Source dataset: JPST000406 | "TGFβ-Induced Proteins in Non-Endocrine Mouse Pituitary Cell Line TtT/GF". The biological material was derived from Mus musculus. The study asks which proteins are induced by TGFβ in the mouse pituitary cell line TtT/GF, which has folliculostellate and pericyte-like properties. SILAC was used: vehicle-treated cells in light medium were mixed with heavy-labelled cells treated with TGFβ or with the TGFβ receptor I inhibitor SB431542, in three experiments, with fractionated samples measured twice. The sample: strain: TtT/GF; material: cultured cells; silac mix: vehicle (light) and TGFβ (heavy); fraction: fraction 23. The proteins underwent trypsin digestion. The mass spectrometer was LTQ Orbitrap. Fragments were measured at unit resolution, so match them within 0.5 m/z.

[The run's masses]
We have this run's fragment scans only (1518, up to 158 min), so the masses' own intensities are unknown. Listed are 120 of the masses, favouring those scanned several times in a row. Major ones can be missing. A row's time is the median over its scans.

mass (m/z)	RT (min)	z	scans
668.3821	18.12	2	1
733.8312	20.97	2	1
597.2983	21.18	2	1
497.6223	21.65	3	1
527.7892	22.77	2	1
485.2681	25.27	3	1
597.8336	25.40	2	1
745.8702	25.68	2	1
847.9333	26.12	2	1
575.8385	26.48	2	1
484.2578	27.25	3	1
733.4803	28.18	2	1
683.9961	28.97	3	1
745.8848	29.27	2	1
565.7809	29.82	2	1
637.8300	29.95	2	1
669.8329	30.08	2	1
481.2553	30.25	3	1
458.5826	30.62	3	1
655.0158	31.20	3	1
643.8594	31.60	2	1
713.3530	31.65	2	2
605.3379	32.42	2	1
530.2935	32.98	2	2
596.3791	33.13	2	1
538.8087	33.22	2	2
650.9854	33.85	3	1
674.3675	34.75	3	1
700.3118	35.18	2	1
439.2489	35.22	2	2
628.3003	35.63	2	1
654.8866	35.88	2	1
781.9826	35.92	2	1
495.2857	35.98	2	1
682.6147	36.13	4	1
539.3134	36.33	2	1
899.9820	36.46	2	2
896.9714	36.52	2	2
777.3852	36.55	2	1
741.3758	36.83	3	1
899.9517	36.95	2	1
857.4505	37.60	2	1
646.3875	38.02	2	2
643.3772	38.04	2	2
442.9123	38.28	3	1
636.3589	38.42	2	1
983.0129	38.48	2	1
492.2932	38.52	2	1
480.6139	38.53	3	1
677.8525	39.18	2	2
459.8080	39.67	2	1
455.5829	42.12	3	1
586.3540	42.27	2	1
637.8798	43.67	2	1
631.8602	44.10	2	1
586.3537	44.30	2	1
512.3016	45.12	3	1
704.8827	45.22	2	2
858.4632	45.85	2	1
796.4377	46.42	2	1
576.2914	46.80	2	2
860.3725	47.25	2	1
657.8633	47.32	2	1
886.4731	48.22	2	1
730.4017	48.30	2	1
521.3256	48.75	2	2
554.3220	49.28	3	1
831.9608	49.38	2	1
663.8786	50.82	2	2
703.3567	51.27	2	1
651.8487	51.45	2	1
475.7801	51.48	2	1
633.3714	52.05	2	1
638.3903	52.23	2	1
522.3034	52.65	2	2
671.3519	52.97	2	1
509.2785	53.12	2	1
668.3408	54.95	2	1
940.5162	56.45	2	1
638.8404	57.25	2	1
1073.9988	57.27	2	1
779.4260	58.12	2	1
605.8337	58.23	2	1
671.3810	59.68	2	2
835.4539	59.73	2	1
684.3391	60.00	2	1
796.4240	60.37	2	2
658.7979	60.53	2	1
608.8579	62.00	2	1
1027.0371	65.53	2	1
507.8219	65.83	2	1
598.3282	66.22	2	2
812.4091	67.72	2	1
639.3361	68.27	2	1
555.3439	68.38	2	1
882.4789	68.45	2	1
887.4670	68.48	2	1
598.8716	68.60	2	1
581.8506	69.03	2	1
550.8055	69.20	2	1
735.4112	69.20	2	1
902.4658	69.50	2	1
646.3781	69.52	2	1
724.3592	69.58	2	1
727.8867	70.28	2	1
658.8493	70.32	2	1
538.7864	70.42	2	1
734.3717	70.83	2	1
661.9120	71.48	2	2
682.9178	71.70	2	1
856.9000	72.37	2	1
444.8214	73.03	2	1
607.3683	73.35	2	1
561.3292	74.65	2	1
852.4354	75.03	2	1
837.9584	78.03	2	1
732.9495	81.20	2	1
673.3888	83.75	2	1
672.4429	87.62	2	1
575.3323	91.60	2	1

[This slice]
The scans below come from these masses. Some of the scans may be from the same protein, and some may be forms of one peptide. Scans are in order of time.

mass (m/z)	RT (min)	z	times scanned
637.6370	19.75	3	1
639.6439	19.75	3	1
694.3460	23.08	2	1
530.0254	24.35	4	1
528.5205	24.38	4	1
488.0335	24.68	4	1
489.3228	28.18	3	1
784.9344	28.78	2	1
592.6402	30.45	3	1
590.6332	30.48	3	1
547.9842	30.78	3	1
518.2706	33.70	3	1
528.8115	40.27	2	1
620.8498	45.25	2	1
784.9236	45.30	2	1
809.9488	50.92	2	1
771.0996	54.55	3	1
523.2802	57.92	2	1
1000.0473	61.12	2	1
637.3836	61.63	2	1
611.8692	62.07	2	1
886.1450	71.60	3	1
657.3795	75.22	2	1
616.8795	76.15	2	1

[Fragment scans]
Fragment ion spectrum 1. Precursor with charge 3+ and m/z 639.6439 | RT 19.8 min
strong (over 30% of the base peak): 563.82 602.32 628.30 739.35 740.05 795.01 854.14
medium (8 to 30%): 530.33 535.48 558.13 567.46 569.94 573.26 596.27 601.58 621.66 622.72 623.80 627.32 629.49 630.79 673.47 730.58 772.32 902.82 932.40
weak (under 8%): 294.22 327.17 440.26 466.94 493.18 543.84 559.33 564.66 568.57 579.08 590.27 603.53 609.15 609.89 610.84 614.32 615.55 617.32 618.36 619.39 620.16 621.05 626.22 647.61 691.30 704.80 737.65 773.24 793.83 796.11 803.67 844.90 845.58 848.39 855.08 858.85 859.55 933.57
Sequence: LPTQPSHSHC(cam)VNNTYR(+6) (almost certain)
Fragment annotation: {"673.47": "y5", "772.32": "y6", "932.40": "y7", "535.48": "y8^2+", "739.35": "y12^2+", "854.14": "y14^2+", "902.82": "y15^2+", "602.32": "y15^3+", "440.26": "b4", "848.39": "b8", "573.26": "b10^2+", "622.72": "b11^2+", "569.94": "y9-18^2+ or y14^3+", "773.24": "y6 isotope", "933.57": "y7 isotope"}

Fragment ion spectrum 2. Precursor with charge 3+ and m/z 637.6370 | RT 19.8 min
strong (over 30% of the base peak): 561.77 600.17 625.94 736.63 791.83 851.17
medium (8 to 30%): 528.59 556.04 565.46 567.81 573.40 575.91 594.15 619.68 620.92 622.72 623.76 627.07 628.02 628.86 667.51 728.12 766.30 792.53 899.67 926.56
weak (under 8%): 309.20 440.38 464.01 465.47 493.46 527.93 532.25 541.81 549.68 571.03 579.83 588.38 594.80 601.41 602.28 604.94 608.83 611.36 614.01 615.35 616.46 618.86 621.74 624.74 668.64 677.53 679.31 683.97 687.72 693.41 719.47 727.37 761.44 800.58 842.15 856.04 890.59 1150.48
Compared with scan 1, this peptide measures about 6.02 Da lighter. The peaks in common include that scan's b4, b10^2+ and b11^2+. Shifted by that mass, divided by the ion's charge: that scan's y5 to 667.51, y6 to 766.30, y7 to 926.56, y12^2+ to 736.63, y14^2+ to 851.17.
Sequence: LPTQPSHSHC(cam)VNNTYR (almost certain)
Fragment annotation: {"667.51": "y5", "766.30": "y6", "926.56": "y7", "1150.48": "y9", "575.91": "y9^2+", "736.63": "y12^2+", "800.58": "y13^2+", "851.17": "y14^2+", "899.67": "y15^2+", "600.17": "y15^3+", "440.38": "b4", "761.44": "b7", "493.46": "b9^2+", "573.40": "b10^2+", "622.72": "b11^2+", "728.12": "b13-18^2+ or y12-17^2+", "668.64": "y5 isotope"}

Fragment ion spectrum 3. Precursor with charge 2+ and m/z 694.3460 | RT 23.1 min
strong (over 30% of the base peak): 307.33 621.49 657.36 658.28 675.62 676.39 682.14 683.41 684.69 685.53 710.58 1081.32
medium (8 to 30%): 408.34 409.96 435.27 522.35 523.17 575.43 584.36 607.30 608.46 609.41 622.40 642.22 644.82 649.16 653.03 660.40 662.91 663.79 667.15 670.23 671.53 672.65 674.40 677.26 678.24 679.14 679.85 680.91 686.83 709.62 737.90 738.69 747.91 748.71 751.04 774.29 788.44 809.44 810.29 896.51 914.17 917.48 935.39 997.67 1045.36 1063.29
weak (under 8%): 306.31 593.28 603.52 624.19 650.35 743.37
Sequence: AMSTTSVTSSQPGK(+6) (almost certain)
Fragment annotation: {"307.33": "y3", "435.27": "y4", "522.35": "y5", "609.41": "y6", "710.58": "y7", "809.44": "y8", "896.51": "y9", "997.67": "y10", "593.28": "y12^2+", "1081.32": "b11", "660.40": "b7-18", "935.39": "b10-18", "685.53": "p-18^2+"}

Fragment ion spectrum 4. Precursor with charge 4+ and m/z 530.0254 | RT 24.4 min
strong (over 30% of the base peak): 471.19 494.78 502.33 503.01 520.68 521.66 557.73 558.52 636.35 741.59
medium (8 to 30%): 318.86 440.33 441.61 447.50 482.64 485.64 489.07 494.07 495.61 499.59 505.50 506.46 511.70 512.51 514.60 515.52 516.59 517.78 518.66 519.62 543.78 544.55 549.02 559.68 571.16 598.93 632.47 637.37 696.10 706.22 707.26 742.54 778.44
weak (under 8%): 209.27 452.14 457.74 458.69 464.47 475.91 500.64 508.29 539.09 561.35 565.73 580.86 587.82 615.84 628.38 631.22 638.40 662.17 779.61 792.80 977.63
Sequence: HASSGSTVHIHPQAAPVVC(cam)R(+6) (almost certain)
Fragment annotation: {"636.35": "y5", "318.86": "y5^2+", "778.44": "y7", "502.33": "y9^2+", "571.16": "y10^2+", "696.10": "y12^2+", "464.47": "y12^3+", "209.27": "b2", "628.38": "b7", "977.63": "b10", "557.73": "b11^2+", "447.50": "b13^3+", "706.22": "b14^2+", "471.19": "b14^3+", "741.59": "b15^2+", "494.78": "b15^3+", "549.02": "b11-18^2+", "440.33": "y3 or b5", "637.37": "y5 isotope", "779.61": "y7 isotope"}

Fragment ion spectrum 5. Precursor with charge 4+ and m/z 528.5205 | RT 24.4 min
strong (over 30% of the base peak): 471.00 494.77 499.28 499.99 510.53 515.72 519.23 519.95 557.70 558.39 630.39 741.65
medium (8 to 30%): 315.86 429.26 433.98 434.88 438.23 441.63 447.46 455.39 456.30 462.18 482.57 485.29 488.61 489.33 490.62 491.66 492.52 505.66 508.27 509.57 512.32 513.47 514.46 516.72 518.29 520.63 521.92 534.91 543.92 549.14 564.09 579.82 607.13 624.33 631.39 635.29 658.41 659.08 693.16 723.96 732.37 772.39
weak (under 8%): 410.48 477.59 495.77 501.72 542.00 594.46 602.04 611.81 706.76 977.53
Against scan 4, the neutral mass is about 6.02 Da lighter. The peaks in common include scan 4's b10, b11^2+, b14^3+, b15^2+ and b15^3+. Shifted by that mass, divided by the ion's charge: that scan's y5 to 630.39, y5^2+ to 315.86, y7 to 772.39, y12^2+ to 693.16.
Sequence: HASSGSTVHIHPQAAPVVC(cam)R (almost certain)
Fragment annotation: {"630.39": "y5", "315.86": "y5^2+", "772.39": "y7", "624.33": "y11^2+", "693.16": "y12^2+", "977.53": "b10", "489.33": "b10^2+", "557.70": "b11^2+", "471.00": "b14^3+", "741.65": "b15^2+", "494.77": "b15^3+", "499.28": "y9^2+ or a6", "631.39": "y5 isotope"}

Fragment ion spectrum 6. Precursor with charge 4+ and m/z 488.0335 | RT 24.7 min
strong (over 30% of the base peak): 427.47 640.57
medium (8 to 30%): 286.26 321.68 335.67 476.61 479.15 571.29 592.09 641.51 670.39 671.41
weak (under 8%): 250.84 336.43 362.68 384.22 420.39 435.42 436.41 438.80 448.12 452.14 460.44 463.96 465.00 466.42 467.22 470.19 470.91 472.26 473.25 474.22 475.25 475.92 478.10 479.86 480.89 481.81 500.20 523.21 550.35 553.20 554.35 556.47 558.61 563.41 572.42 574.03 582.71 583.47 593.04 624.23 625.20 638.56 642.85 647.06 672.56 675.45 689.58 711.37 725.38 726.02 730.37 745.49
Sequence: R(+6)HEAAVPPLAVSSSR(+6)PEK(+6) (almost certain)
Fragment annotation: {"592.09": "y11^2+", "640.57": "y12^2+", "427.47": "y12^3+", "500.20": "b4", "571.29": "b5", "286.26": "b5^2+", "670.39": "b6", "335.67": "b6^2+", "572.42": "b5 isotope", "671.41": "b6 isotope"}

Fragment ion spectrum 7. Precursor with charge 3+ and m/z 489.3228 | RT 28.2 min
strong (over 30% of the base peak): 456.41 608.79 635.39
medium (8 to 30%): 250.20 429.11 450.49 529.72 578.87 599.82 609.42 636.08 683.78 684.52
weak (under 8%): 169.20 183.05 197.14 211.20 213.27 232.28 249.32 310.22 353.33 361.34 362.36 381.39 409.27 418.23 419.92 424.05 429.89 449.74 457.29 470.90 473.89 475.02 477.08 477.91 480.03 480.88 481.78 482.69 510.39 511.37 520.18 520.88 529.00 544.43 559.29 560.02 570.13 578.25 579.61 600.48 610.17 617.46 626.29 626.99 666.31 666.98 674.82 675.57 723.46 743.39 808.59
Sequence: VPLVAEK(+6)PLK(+6)EPK(+6) (almost certain)
Fragment annotation: {"250.20": "y2", "723.46": "y6", "429.11": "y7^2+", "529.72": "y9^2+", "578.87": "y10^2+", "635.39": "y11^2+", "683.78": "y12^2+", "456.41": "y12^3+", "197.14": "b2", "310.22": "b3", "743.39": "b7", "544.43": "b10^2+", "608.79": "b11^2+", "450.49": "y12-18^3+", "599.82": "b11-18^2+", "609.42": "b6 or y5-17"}

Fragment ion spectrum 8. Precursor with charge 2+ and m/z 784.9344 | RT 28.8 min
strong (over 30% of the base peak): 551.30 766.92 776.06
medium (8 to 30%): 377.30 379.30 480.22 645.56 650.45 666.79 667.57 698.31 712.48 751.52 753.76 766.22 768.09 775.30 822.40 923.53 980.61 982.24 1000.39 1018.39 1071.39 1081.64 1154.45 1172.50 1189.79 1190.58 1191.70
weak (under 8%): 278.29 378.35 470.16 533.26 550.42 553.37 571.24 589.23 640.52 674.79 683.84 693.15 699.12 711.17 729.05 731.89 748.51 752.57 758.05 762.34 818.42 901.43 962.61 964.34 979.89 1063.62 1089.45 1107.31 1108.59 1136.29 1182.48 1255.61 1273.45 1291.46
Sequence: IATTTTGTATVATTPR(+6) (almost certain)
Fragment annotation: {"278.29": "y2", "379.30": "y3", "480.22": "y4", "551.30": "y5", "650.45": "y6", "751.52": "y7", "822.40": "y8", "923.53": "y9", "980.61": "y10", "1081.64": "y11", "589.23": "b6", "818.42": "b9", "1018.39": "b11", "1089.45": "b12", "1190.58": "b13", "533.26": "y5-18", "962.61": "y10-18", "1063.62": "y11-18", "470.16": "b5-18", "571.24": "b6-18", "901.43": "b10-18", "1172.50": "b13-18", "776.06": "p-18^2+", "752.57": "y7 isotope", "1191.70": "b13 isotope"}

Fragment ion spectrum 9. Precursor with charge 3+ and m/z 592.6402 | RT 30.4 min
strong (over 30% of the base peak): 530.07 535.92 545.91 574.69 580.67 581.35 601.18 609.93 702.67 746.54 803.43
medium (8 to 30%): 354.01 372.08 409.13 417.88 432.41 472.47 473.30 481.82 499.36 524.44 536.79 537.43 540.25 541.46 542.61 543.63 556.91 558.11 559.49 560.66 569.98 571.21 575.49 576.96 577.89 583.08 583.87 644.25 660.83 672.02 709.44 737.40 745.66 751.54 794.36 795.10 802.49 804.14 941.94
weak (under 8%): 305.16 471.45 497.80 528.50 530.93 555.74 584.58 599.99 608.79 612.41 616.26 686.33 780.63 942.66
Sequence: GLNSWQQQQPHPPPR(+6) (almost certain)
Fragment annotation: {"305.16": "y5^2+", "417.88": "y7^2+", "481.82": "y8^2+", "545.91": "y9^2+", "609.93": "y10^2+", "702.67": "y11^2+", "746.54": "y12^2+", "803.43": "y13^2+", "372.08": "b4", "686.33": "b6", "942.66": "b8", "535.92": "b9^2+", "584.58": "b10^2+", "540.25": "b5-18"}

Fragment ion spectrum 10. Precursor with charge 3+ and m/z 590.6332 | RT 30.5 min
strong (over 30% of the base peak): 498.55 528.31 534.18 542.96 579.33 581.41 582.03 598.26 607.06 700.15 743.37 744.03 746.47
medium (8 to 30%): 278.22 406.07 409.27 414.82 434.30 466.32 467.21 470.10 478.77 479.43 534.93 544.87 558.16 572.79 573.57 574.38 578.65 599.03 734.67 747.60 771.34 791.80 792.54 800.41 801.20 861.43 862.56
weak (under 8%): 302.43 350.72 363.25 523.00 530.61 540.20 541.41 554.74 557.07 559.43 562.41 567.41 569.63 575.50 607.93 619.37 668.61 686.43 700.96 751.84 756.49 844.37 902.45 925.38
Against scan 9, the neutral mass is about 6.02 Da lighter. Recurring here: scan 9's b6. Moved by the same mass, divided by the ion's charge: scan 9's y7^2+ to 414.82, y8^2+ to 478.77, y9^2+ to 542.96, y10^2+ to 607.06, y12^2+ to 743.37.
Sequence: GLNSWQQQQPHPPPR (almost certain)
Fragment annotation: {"466.32": "y4", "350.72": "y6^2+", "414.82": "y7^2+", "478.77": "y8^2+", "542.96": "y9^2+", "607.06": "y10^2+", "743.37": "y12^2+", "800.41": "y13^2+", "534.18": "y13^3+", "558.16": "b5", "686.43": "b6", "540.20": "b5-18", "700.15": "y11^2+ or y6"}

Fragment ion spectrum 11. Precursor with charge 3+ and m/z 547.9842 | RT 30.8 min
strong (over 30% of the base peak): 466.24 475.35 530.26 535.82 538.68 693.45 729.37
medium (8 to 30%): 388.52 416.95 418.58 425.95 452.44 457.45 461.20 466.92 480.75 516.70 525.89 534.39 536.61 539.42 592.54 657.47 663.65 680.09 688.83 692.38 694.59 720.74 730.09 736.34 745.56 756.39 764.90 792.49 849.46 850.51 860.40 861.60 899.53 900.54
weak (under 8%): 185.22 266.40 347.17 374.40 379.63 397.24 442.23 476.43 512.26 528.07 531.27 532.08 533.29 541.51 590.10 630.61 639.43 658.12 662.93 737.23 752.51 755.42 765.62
Sequence: IATGHGQQGVTQVVLK(+6) (almost certain)
Fragment annotation: {"266.40": "y2", "592.54": "y5", "693.45": "y6", "792.49": "y7", "849.46": "y8", "729.37": "y14^2+", "764.90": "y15^2+", "185.22": "b2", "425.95": "b9^2+", "475.35": "b10^2+", "525.89": "b11^2+", "590.10": "b12^2+", "639.43": "b13^2+", "688.83": "b14^2+", "745.56": "b15^2+", "466.24": "b10-18^2+", "680.09": "b14-18^2+", "694.59": "y6 isotope"}

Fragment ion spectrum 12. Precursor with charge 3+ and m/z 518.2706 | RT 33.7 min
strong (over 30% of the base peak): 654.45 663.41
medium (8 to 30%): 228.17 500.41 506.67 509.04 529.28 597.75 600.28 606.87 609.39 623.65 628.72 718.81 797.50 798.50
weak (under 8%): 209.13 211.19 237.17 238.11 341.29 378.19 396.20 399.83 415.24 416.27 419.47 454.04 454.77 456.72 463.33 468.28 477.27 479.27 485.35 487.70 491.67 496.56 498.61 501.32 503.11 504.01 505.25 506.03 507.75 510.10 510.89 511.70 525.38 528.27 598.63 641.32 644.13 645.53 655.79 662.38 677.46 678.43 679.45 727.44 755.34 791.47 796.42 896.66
Sequence: VQIYHNPTANSFR(+6) (almost certain)
Fragment annotation: {"415.24": "y3", "529.28": "y4", "600.28": "y5", "399.83": "y7^2+", "456.72": "y8^2+", "525.38": "y9^2+", "606.87": "y10^2+", "663.41": "y11^2+", "228.17": "b2", "341.29": "b3", "641.32": "b5", "755.34": "b6", "378.19": "b6^2+", "477.27": "b8^2+", "597.75": "y10-18^2+", "654.45": "y11-18^2+", "718.81": "y12-17^2+ or y12-18^2+"}

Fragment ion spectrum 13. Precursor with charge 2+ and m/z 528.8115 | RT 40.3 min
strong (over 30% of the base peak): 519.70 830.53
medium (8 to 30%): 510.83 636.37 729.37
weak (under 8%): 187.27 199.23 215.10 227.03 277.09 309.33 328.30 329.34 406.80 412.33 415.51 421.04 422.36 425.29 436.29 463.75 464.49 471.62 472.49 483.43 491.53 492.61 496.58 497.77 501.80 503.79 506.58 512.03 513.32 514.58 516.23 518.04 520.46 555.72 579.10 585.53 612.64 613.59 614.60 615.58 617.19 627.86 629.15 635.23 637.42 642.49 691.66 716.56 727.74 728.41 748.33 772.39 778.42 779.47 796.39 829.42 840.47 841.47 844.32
Sequence: LLTSGYLQR(+6) (almost certain)
Fragment annotation: {"309.33": "y2", "585.53": "y4", "642.49": "y5", "729.37": "y6", "830.53": "y7", "328.30": "b3", "415.51": "b4", "199.23": "a2", "519.70": "p-18^2+"}

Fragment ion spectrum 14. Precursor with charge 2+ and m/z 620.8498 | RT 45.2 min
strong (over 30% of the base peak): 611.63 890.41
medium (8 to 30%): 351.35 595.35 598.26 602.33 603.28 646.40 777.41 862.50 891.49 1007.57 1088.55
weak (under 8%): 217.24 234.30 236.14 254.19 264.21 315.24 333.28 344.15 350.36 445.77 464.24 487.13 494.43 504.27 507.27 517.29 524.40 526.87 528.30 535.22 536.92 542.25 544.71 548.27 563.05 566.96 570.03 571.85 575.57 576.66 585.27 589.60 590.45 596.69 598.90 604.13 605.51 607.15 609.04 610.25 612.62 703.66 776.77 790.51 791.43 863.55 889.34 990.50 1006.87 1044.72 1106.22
Sequence: AR(+6)PWEMLPTK(+6) (almost certain)
Fragment annotation: {"254.19": "y2", "351.35": "y3", "595.35": "y5", "1007.57": "y8", "504.27": "y8^2+", "234.30": "b2", "517.29": "b4", "646.40": "b5", "777.41": "b6", "890.41": "b7", "1088.55": "b9", "236.14": "y2-18", "333.28": "y3-18", "990.50": "y8-17", "217.24": "b2-17", "862.50": "a7", "611.63": "p-18^2+", "891.49": "b7 isotope"}

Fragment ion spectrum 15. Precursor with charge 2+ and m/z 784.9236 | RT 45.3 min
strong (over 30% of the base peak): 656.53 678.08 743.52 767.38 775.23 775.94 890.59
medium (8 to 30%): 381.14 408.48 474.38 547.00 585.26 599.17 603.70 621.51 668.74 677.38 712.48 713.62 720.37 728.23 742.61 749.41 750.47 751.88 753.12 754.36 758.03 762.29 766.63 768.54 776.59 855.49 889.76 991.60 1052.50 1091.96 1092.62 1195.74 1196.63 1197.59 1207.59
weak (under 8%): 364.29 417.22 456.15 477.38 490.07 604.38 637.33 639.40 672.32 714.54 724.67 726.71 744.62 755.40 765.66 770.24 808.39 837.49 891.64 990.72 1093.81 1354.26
Sequence: LTFDTTFSPNTGK(+6)K(+6) (almost certain)
Fragment annotation: {"656.53": "y6", "743.52": "y7", "890.59": "y8", "991.60": "y9", "1092.62": "y10", "547.00": "y10^2+", "604.38": "y11^2+", "678.08": "y12^2+", "477.38": "b4", "639.40": "y6-17", "808.39": "b7-18", "1207.59": "y11 or b11-18", "775.94": "p-18^2+", "744.62": "y7 isotope", "891.64": "y8 isotope", "1093.81": "y10 isotope"}

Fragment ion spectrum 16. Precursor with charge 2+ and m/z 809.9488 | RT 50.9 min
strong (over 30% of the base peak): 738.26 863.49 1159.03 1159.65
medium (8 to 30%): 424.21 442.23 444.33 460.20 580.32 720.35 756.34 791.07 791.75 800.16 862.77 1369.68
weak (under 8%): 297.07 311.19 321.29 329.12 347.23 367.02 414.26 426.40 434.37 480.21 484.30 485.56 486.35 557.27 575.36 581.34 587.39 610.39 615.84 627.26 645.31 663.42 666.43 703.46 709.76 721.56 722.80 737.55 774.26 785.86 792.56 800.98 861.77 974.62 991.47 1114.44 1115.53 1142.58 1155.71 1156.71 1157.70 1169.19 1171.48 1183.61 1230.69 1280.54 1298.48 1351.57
Sequence: LSSTAPAQPGQLFAPK(+6) (almost certain)
Fragment annotation: {"321.29": "y3", "581.34": "y5", "863.49": "y8", "991.47": "y9", "1159.65": "y11", "580.32": "y11^2+", "1230.69": "y12", "615.84": "y12^2+", "666.43": "y13^2+", "460.20": "b5", "557.27": "b6", "756.34": "b8", "1369.68": "b14", "1142.58": "y11-17", "442.23": "b5-18", "610.39": "b7-18", "738.26": "b8-18"}

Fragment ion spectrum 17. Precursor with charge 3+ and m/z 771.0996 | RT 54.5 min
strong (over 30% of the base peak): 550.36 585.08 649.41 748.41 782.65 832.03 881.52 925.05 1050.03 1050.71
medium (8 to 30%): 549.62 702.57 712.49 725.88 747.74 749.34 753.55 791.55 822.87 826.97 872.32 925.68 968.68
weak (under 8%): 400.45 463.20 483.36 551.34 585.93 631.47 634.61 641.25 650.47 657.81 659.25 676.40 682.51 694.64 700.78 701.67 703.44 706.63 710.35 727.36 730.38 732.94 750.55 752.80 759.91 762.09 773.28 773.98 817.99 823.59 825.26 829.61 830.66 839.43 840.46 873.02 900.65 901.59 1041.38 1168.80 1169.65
Sequence: IVYSPVAGTR(+6)PSESIVVPGNTR(+6) (almost certain)
Fragment annotation: {"550.36": "y5", "649.41": "y6", "748.41": "y7", "791.55": "y15^2+", "826.97": "y16^2+", "585.08": "y17^3+", "925.05": "y18^2+", "968.68": "y19^2+", "1050.03": "y20^2+", "463.20": "b4", "682.51": "b13^2+", "725.88": "b14^2+", "782.65": "b15^2+", "832.03": "b16^2+", "881.52": "b17^2+", "822.87": "b16-18^2+", "702.57": "a7", "712.49": "y13^2+ or b7-18", "551.34": "y5 isotope", "650.47": "y6 isotope", "749.34": "y7 isotope"}

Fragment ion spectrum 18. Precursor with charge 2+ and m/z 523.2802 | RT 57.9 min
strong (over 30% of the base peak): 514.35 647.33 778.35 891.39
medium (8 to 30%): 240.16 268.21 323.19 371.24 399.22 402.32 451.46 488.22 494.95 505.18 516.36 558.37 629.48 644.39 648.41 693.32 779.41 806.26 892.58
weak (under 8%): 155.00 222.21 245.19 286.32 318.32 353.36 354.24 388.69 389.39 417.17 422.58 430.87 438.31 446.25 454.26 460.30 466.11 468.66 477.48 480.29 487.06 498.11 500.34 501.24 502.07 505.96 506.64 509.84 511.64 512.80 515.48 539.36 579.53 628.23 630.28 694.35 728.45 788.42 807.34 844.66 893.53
Sequence: GPLMMYISK(+6) (almost certain)
Fragment annotation: {"353.36": "y3", "516.36": "y4", "647.33": "y5", "778.35": "y6", "891.39": "y7", "446.25": "y7^2+", "494.95": "y8^2+", "155.00": "b2", "268.21": "b3", "399.22": "b4", "693.32": "b6", "806.26": "b7", "222.21": "y2-18", "788.42": "b7-18", "371.24": "a4", "240.16": "y2 or a3", "514.35": "p-18^2+", "648.41": "y5 isotope", "694.35": "b6 isotope", "779.41": "y6 isotope", "807.34": "b7 isotope", "892.58": "y7 isotope"}

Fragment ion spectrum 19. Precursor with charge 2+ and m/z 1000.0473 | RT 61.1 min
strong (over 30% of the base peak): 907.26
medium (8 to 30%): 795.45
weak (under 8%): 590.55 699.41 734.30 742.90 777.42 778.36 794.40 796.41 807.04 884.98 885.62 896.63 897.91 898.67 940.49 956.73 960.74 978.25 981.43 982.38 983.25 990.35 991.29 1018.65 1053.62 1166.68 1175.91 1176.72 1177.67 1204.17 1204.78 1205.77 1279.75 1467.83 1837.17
Sequence: ADTVQSTILLR(+6)PPYC(cam)PR(+6) (highly likely)
Fragment annotation: {"795.45": "y6", "907.26": "y15^2+", "1204.78": "b11", "778.36": "y6-17", "940.49": "y7-17", "1053.62": "y8-17", "1166.68": "y9-17", "897.91": "y15-18^2+", "1176.72": "a11", "991.29": "p-18^2+", "796.41": "y6 isotope", "1205.77": "b11 isotope"}

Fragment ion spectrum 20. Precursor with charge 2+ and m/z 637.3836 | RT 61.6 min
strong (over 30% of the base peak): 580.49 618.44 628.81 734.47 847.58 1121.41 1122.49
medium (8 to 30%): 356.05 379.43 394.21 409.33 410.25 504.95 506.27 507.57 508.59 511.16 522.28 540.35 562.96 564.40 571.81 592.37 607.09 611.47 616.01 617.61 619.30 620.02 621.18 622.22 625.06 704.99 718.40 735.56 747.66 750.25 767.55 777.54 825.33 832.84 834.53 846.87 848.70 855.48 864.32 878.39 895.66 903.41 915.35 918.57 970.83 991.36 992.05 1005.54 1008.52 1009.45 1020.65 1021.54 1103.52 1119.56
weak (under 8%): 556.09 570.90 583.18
Sequence: GPNSALVQQLIK(+6) (almost certain)
Fragment annotation: {"379.43": "y3", "734.47": "y6", "847.58": "y7", "918.57": "y8", "1005.54": "y9", "1119.56": "y10", "356.05": "b4", "540.35": "b6", "767.55": "b8", "1008.52": "b10", "1121.41": "b11", "618.44": "y5-17", "522.28": "b6-18", "878.39": "b9-17", "1103.52": "b11-18", "628.81": "p-18^2+", "735.56": "y6 isotope", "848.70": "y7 isotope", "1009.45": "b10 isotope", "1122.49": "b11 isotope"}

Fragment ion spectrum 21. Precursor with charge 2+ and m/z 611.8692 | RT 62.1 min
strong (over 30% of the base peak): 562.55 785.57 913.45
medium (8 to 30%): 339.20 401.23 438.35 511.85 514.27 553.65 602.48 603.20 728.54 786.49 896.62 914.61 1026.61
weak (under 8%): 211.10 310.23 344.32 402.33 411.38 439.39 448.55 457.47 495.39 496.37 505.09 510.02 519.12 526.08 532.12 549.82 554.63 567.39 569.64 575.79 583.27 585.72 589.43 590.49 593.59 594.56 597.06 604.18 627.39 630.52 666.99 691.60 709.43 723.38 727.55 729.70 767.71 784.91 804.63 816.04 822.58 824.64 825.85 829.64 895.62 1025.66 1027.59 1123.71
Sequence: VPLQGTLLGYR(+6) (almost certain)
Fragment annotation: {"344.32": "y2", "401.23": "y3", "514.27": "y4", "627.39": "y5", "728.54": "y6", "785.57": "y7", "913.45": "y8", "457.47": "y8^2+", "1026.61": "y9", "1123.71": "y10", "562.55": "y10^2+", "310.23": "b3", "438.35": "b4", "495.39": "b5", "709.43": "b7", "822.58": "b8", "496.37": "y4-18", "895.62": "y8-18", "896.62": "y8-17", "804.63": "b8-18", "1025.66": "b10-17", "603.20": "p-18^2+", "402.33": "y3 isotope", "439.39": "b4 isotope", "729.70": "y6 isotope", "786.49": "y7 isotope", "914.61": "y8 isotope", "1027.59": "y9 isotope"}

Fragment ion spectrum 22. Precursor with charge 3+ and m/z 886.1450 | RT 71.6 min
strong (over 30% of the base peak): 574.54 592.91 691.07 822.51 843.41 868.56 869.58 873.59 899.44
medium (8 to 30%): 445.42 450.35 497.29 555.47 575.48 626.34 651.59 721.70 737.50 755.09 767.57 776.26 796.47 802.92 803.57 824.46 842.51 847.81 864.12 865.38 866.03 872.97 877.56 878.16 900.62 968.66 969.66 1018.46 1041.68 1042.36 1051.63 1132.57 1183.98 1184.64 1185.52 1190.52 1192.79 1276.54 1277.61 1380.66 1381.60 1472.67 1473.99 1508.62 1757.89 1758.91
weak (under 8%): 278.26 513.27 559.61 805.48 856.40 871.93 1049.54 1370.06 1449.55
Sequence: AVQGGAAAPVVGAVQPVPGMPPMPQAPR(+6) (highly likely)
Fragment annotation: {"278.26": "y2", "899.44": "y8", "450.35": "y8^2+", "1184.64": "y11", "592.91": "y11^2+", "1380.66": "y13", "691.07": "y13^2+", "1508.62": "y14", "755.09": "y14^2+", "868.56": "y17^2+", "1051.63": "y21^2+", "555.47": "b7", "626.34": "b8", "822.51": "b10", "1049.54": "b13", "1276.54": "b15", "1472.67": "b17", "1757.89": "b20", "1042.36": "b23^2+", "1190.52": "b26^2+", "574.54": "y5 or b14^2+", "900.62": "y8 isotope", "1277.61": "b15 isotope", "1381.60": "y13 isotope", "1758.91": "b20 isotope"}

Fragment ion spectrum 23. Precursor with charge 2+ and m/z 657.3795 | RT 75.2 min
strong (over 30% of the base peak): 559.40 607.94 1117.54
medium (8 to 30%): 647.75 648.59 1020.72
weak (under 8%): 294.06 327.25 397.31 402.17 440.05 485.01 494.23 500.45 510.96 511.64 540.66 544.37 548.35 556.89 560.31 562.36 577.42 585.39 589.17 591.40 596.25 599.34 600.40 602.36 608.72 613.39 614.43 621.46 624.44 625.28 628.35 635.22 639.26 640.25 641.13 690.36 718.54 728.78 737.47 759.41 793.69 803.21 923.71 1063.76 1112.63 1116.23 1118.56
Sequence: VPPPWLIAMQR(+6) (almost certain)
Fragment annotation: {"737.47": "y6", "1020.72": "y8", "1117.54": "y9", "559.40": "y9^2+", "607.94": "y10^2+", "294.06": "b3", "577.42": "b5", "690.36": "b6", "1118.56": "y9 isotope"}

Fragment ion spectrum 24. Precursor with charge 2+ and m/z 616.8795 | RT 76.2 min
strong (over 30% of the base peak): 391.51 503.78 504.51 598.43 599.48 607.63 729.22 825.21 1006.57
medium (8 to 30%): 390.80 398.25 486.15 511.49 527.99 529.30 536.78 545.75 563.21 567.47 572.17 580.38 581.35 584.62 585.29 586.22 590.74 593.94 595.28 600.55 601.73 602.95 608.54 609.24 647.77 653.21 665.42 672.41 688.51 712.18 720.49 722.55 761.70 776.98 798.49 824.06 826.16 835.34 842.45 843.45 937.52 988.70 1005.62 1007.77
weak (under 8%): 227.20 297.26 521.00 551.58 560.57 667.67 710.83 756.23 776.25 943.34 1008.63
Sequence: LIGNM(ox)ALLPLR(+6) (almost certain)
Fragment annotation: {"391.51": "y3", "504.51": "y4", "688.51": "y6", "835.34": "y7", "1006.57": "y9", "503.78": "y9^2+", "560.57": "y10^2+", "227.20": "b2", "398.25": "b4", "729.22": "b7", "842.45": "b8", "598.43": "b6-18", "607.63": "p-18^2+", "843.45": "b8 isotope"}

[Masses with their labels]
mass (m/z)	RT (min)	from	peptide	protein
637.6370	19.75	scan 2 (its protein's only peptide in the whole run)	LPTQPSHSHC(cam)VNNTYR	Klhl22 (rests on one peptide)
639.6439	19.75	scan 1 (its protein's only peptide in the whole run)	LPTQPSHSHC(cam)VNNTYR(+6)	Klhl22 (rests on one peptide)
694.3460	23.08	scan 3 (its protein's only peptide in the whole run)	AMSTTSVTSSQPGK(+6)	Dbnl (rests on one peptide)
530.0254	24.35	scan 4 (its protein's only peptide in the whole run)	HASSGSTVHIHPQAAPVVC(cam)R(+6)	Huwe1 (rests on one peptide)
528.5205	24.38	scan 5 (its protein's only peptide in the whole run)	HASSGSTVHIHPQAAPVVC(cam)R	Huwe1 (rests on one peptide)
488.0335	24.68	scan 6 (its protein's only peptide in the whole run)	R(+6)HEAAVPPLAVSSSR(+6)PEK(+6)	Zc3h14 (rests on one peptide)
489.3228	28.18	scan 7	VPLVAEK(+6)PLK(+6)EPK(+6)	Gars1
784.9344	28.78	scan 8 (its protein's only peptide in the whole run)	IATTTTGTATVATTPR(+6)	Numa1 (rests on one peptide)
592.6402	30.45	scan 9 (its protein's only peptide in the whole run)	GLNSWQQQQPHPPPR(+6)	Tns1 (rests on one peptide)
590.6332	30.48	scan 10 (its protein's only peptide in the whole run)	GLNSWQQQQPHPPPR	Tns1 (rests on one peptide)
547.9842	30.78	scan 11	IATGHGQQGVTQVVLK(+6)	Hcfc1
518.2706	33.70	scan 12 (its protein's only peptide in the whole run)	VQIYHNPTANSFR(+6)	Vasp (rests on one peptide)
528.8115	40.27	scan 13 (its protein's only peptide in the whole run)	LLTSGYLQR(+6)	Otub1 (rests on one peptide)
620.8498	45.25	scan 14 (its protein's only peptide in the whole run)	AR(+6)PWEMLPTK(+6)	Fblim1 (rests on one peptide)
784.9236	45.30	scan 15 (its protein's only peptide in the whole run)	LTFDTTFSPNTGK(+6)K(+6)	Vdac2 (rests on one peptide)
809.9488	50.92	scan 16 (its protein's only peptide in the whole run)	LSSTAPAQPGQLFAPK(+6)	Sbf1 (rests on one peptide)
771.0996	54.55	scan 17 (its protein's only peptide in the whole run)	IVYSPVAGTR(+6)PSESIVVPGNTR(+6)	Col12a1 (rests on one peptide)
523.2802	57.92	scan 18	GPLMMYISK(+6)	Eef2
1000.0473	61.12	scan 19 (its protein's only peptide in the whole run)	ADTVQSTILLR(+6)PPYC(cam)PR(+6)	Fkbp10 (rests on one peptide)
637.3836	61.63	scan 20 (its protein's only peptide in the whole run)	GPNSALVQQLIK(+6)	Ppp6r3 (rests on one peptide)
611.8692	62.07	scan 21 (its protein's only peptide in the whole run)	VPLQGTLLGYR(+6)	Axl (rests on one peptide)
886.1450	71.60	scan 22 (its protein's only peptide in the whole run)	AVQGGAAAPVVGAVQPVPGMPPMPQAPR(+6)	Snrpa (rests on one peptide)
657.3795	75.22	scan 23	VPPPWLIAMQR(+6)	Sf3b2
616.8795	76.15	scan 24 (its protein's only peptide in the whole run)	LIGNM(ox)ALLPLR(+6)	Arpc3 (rests on one peptide)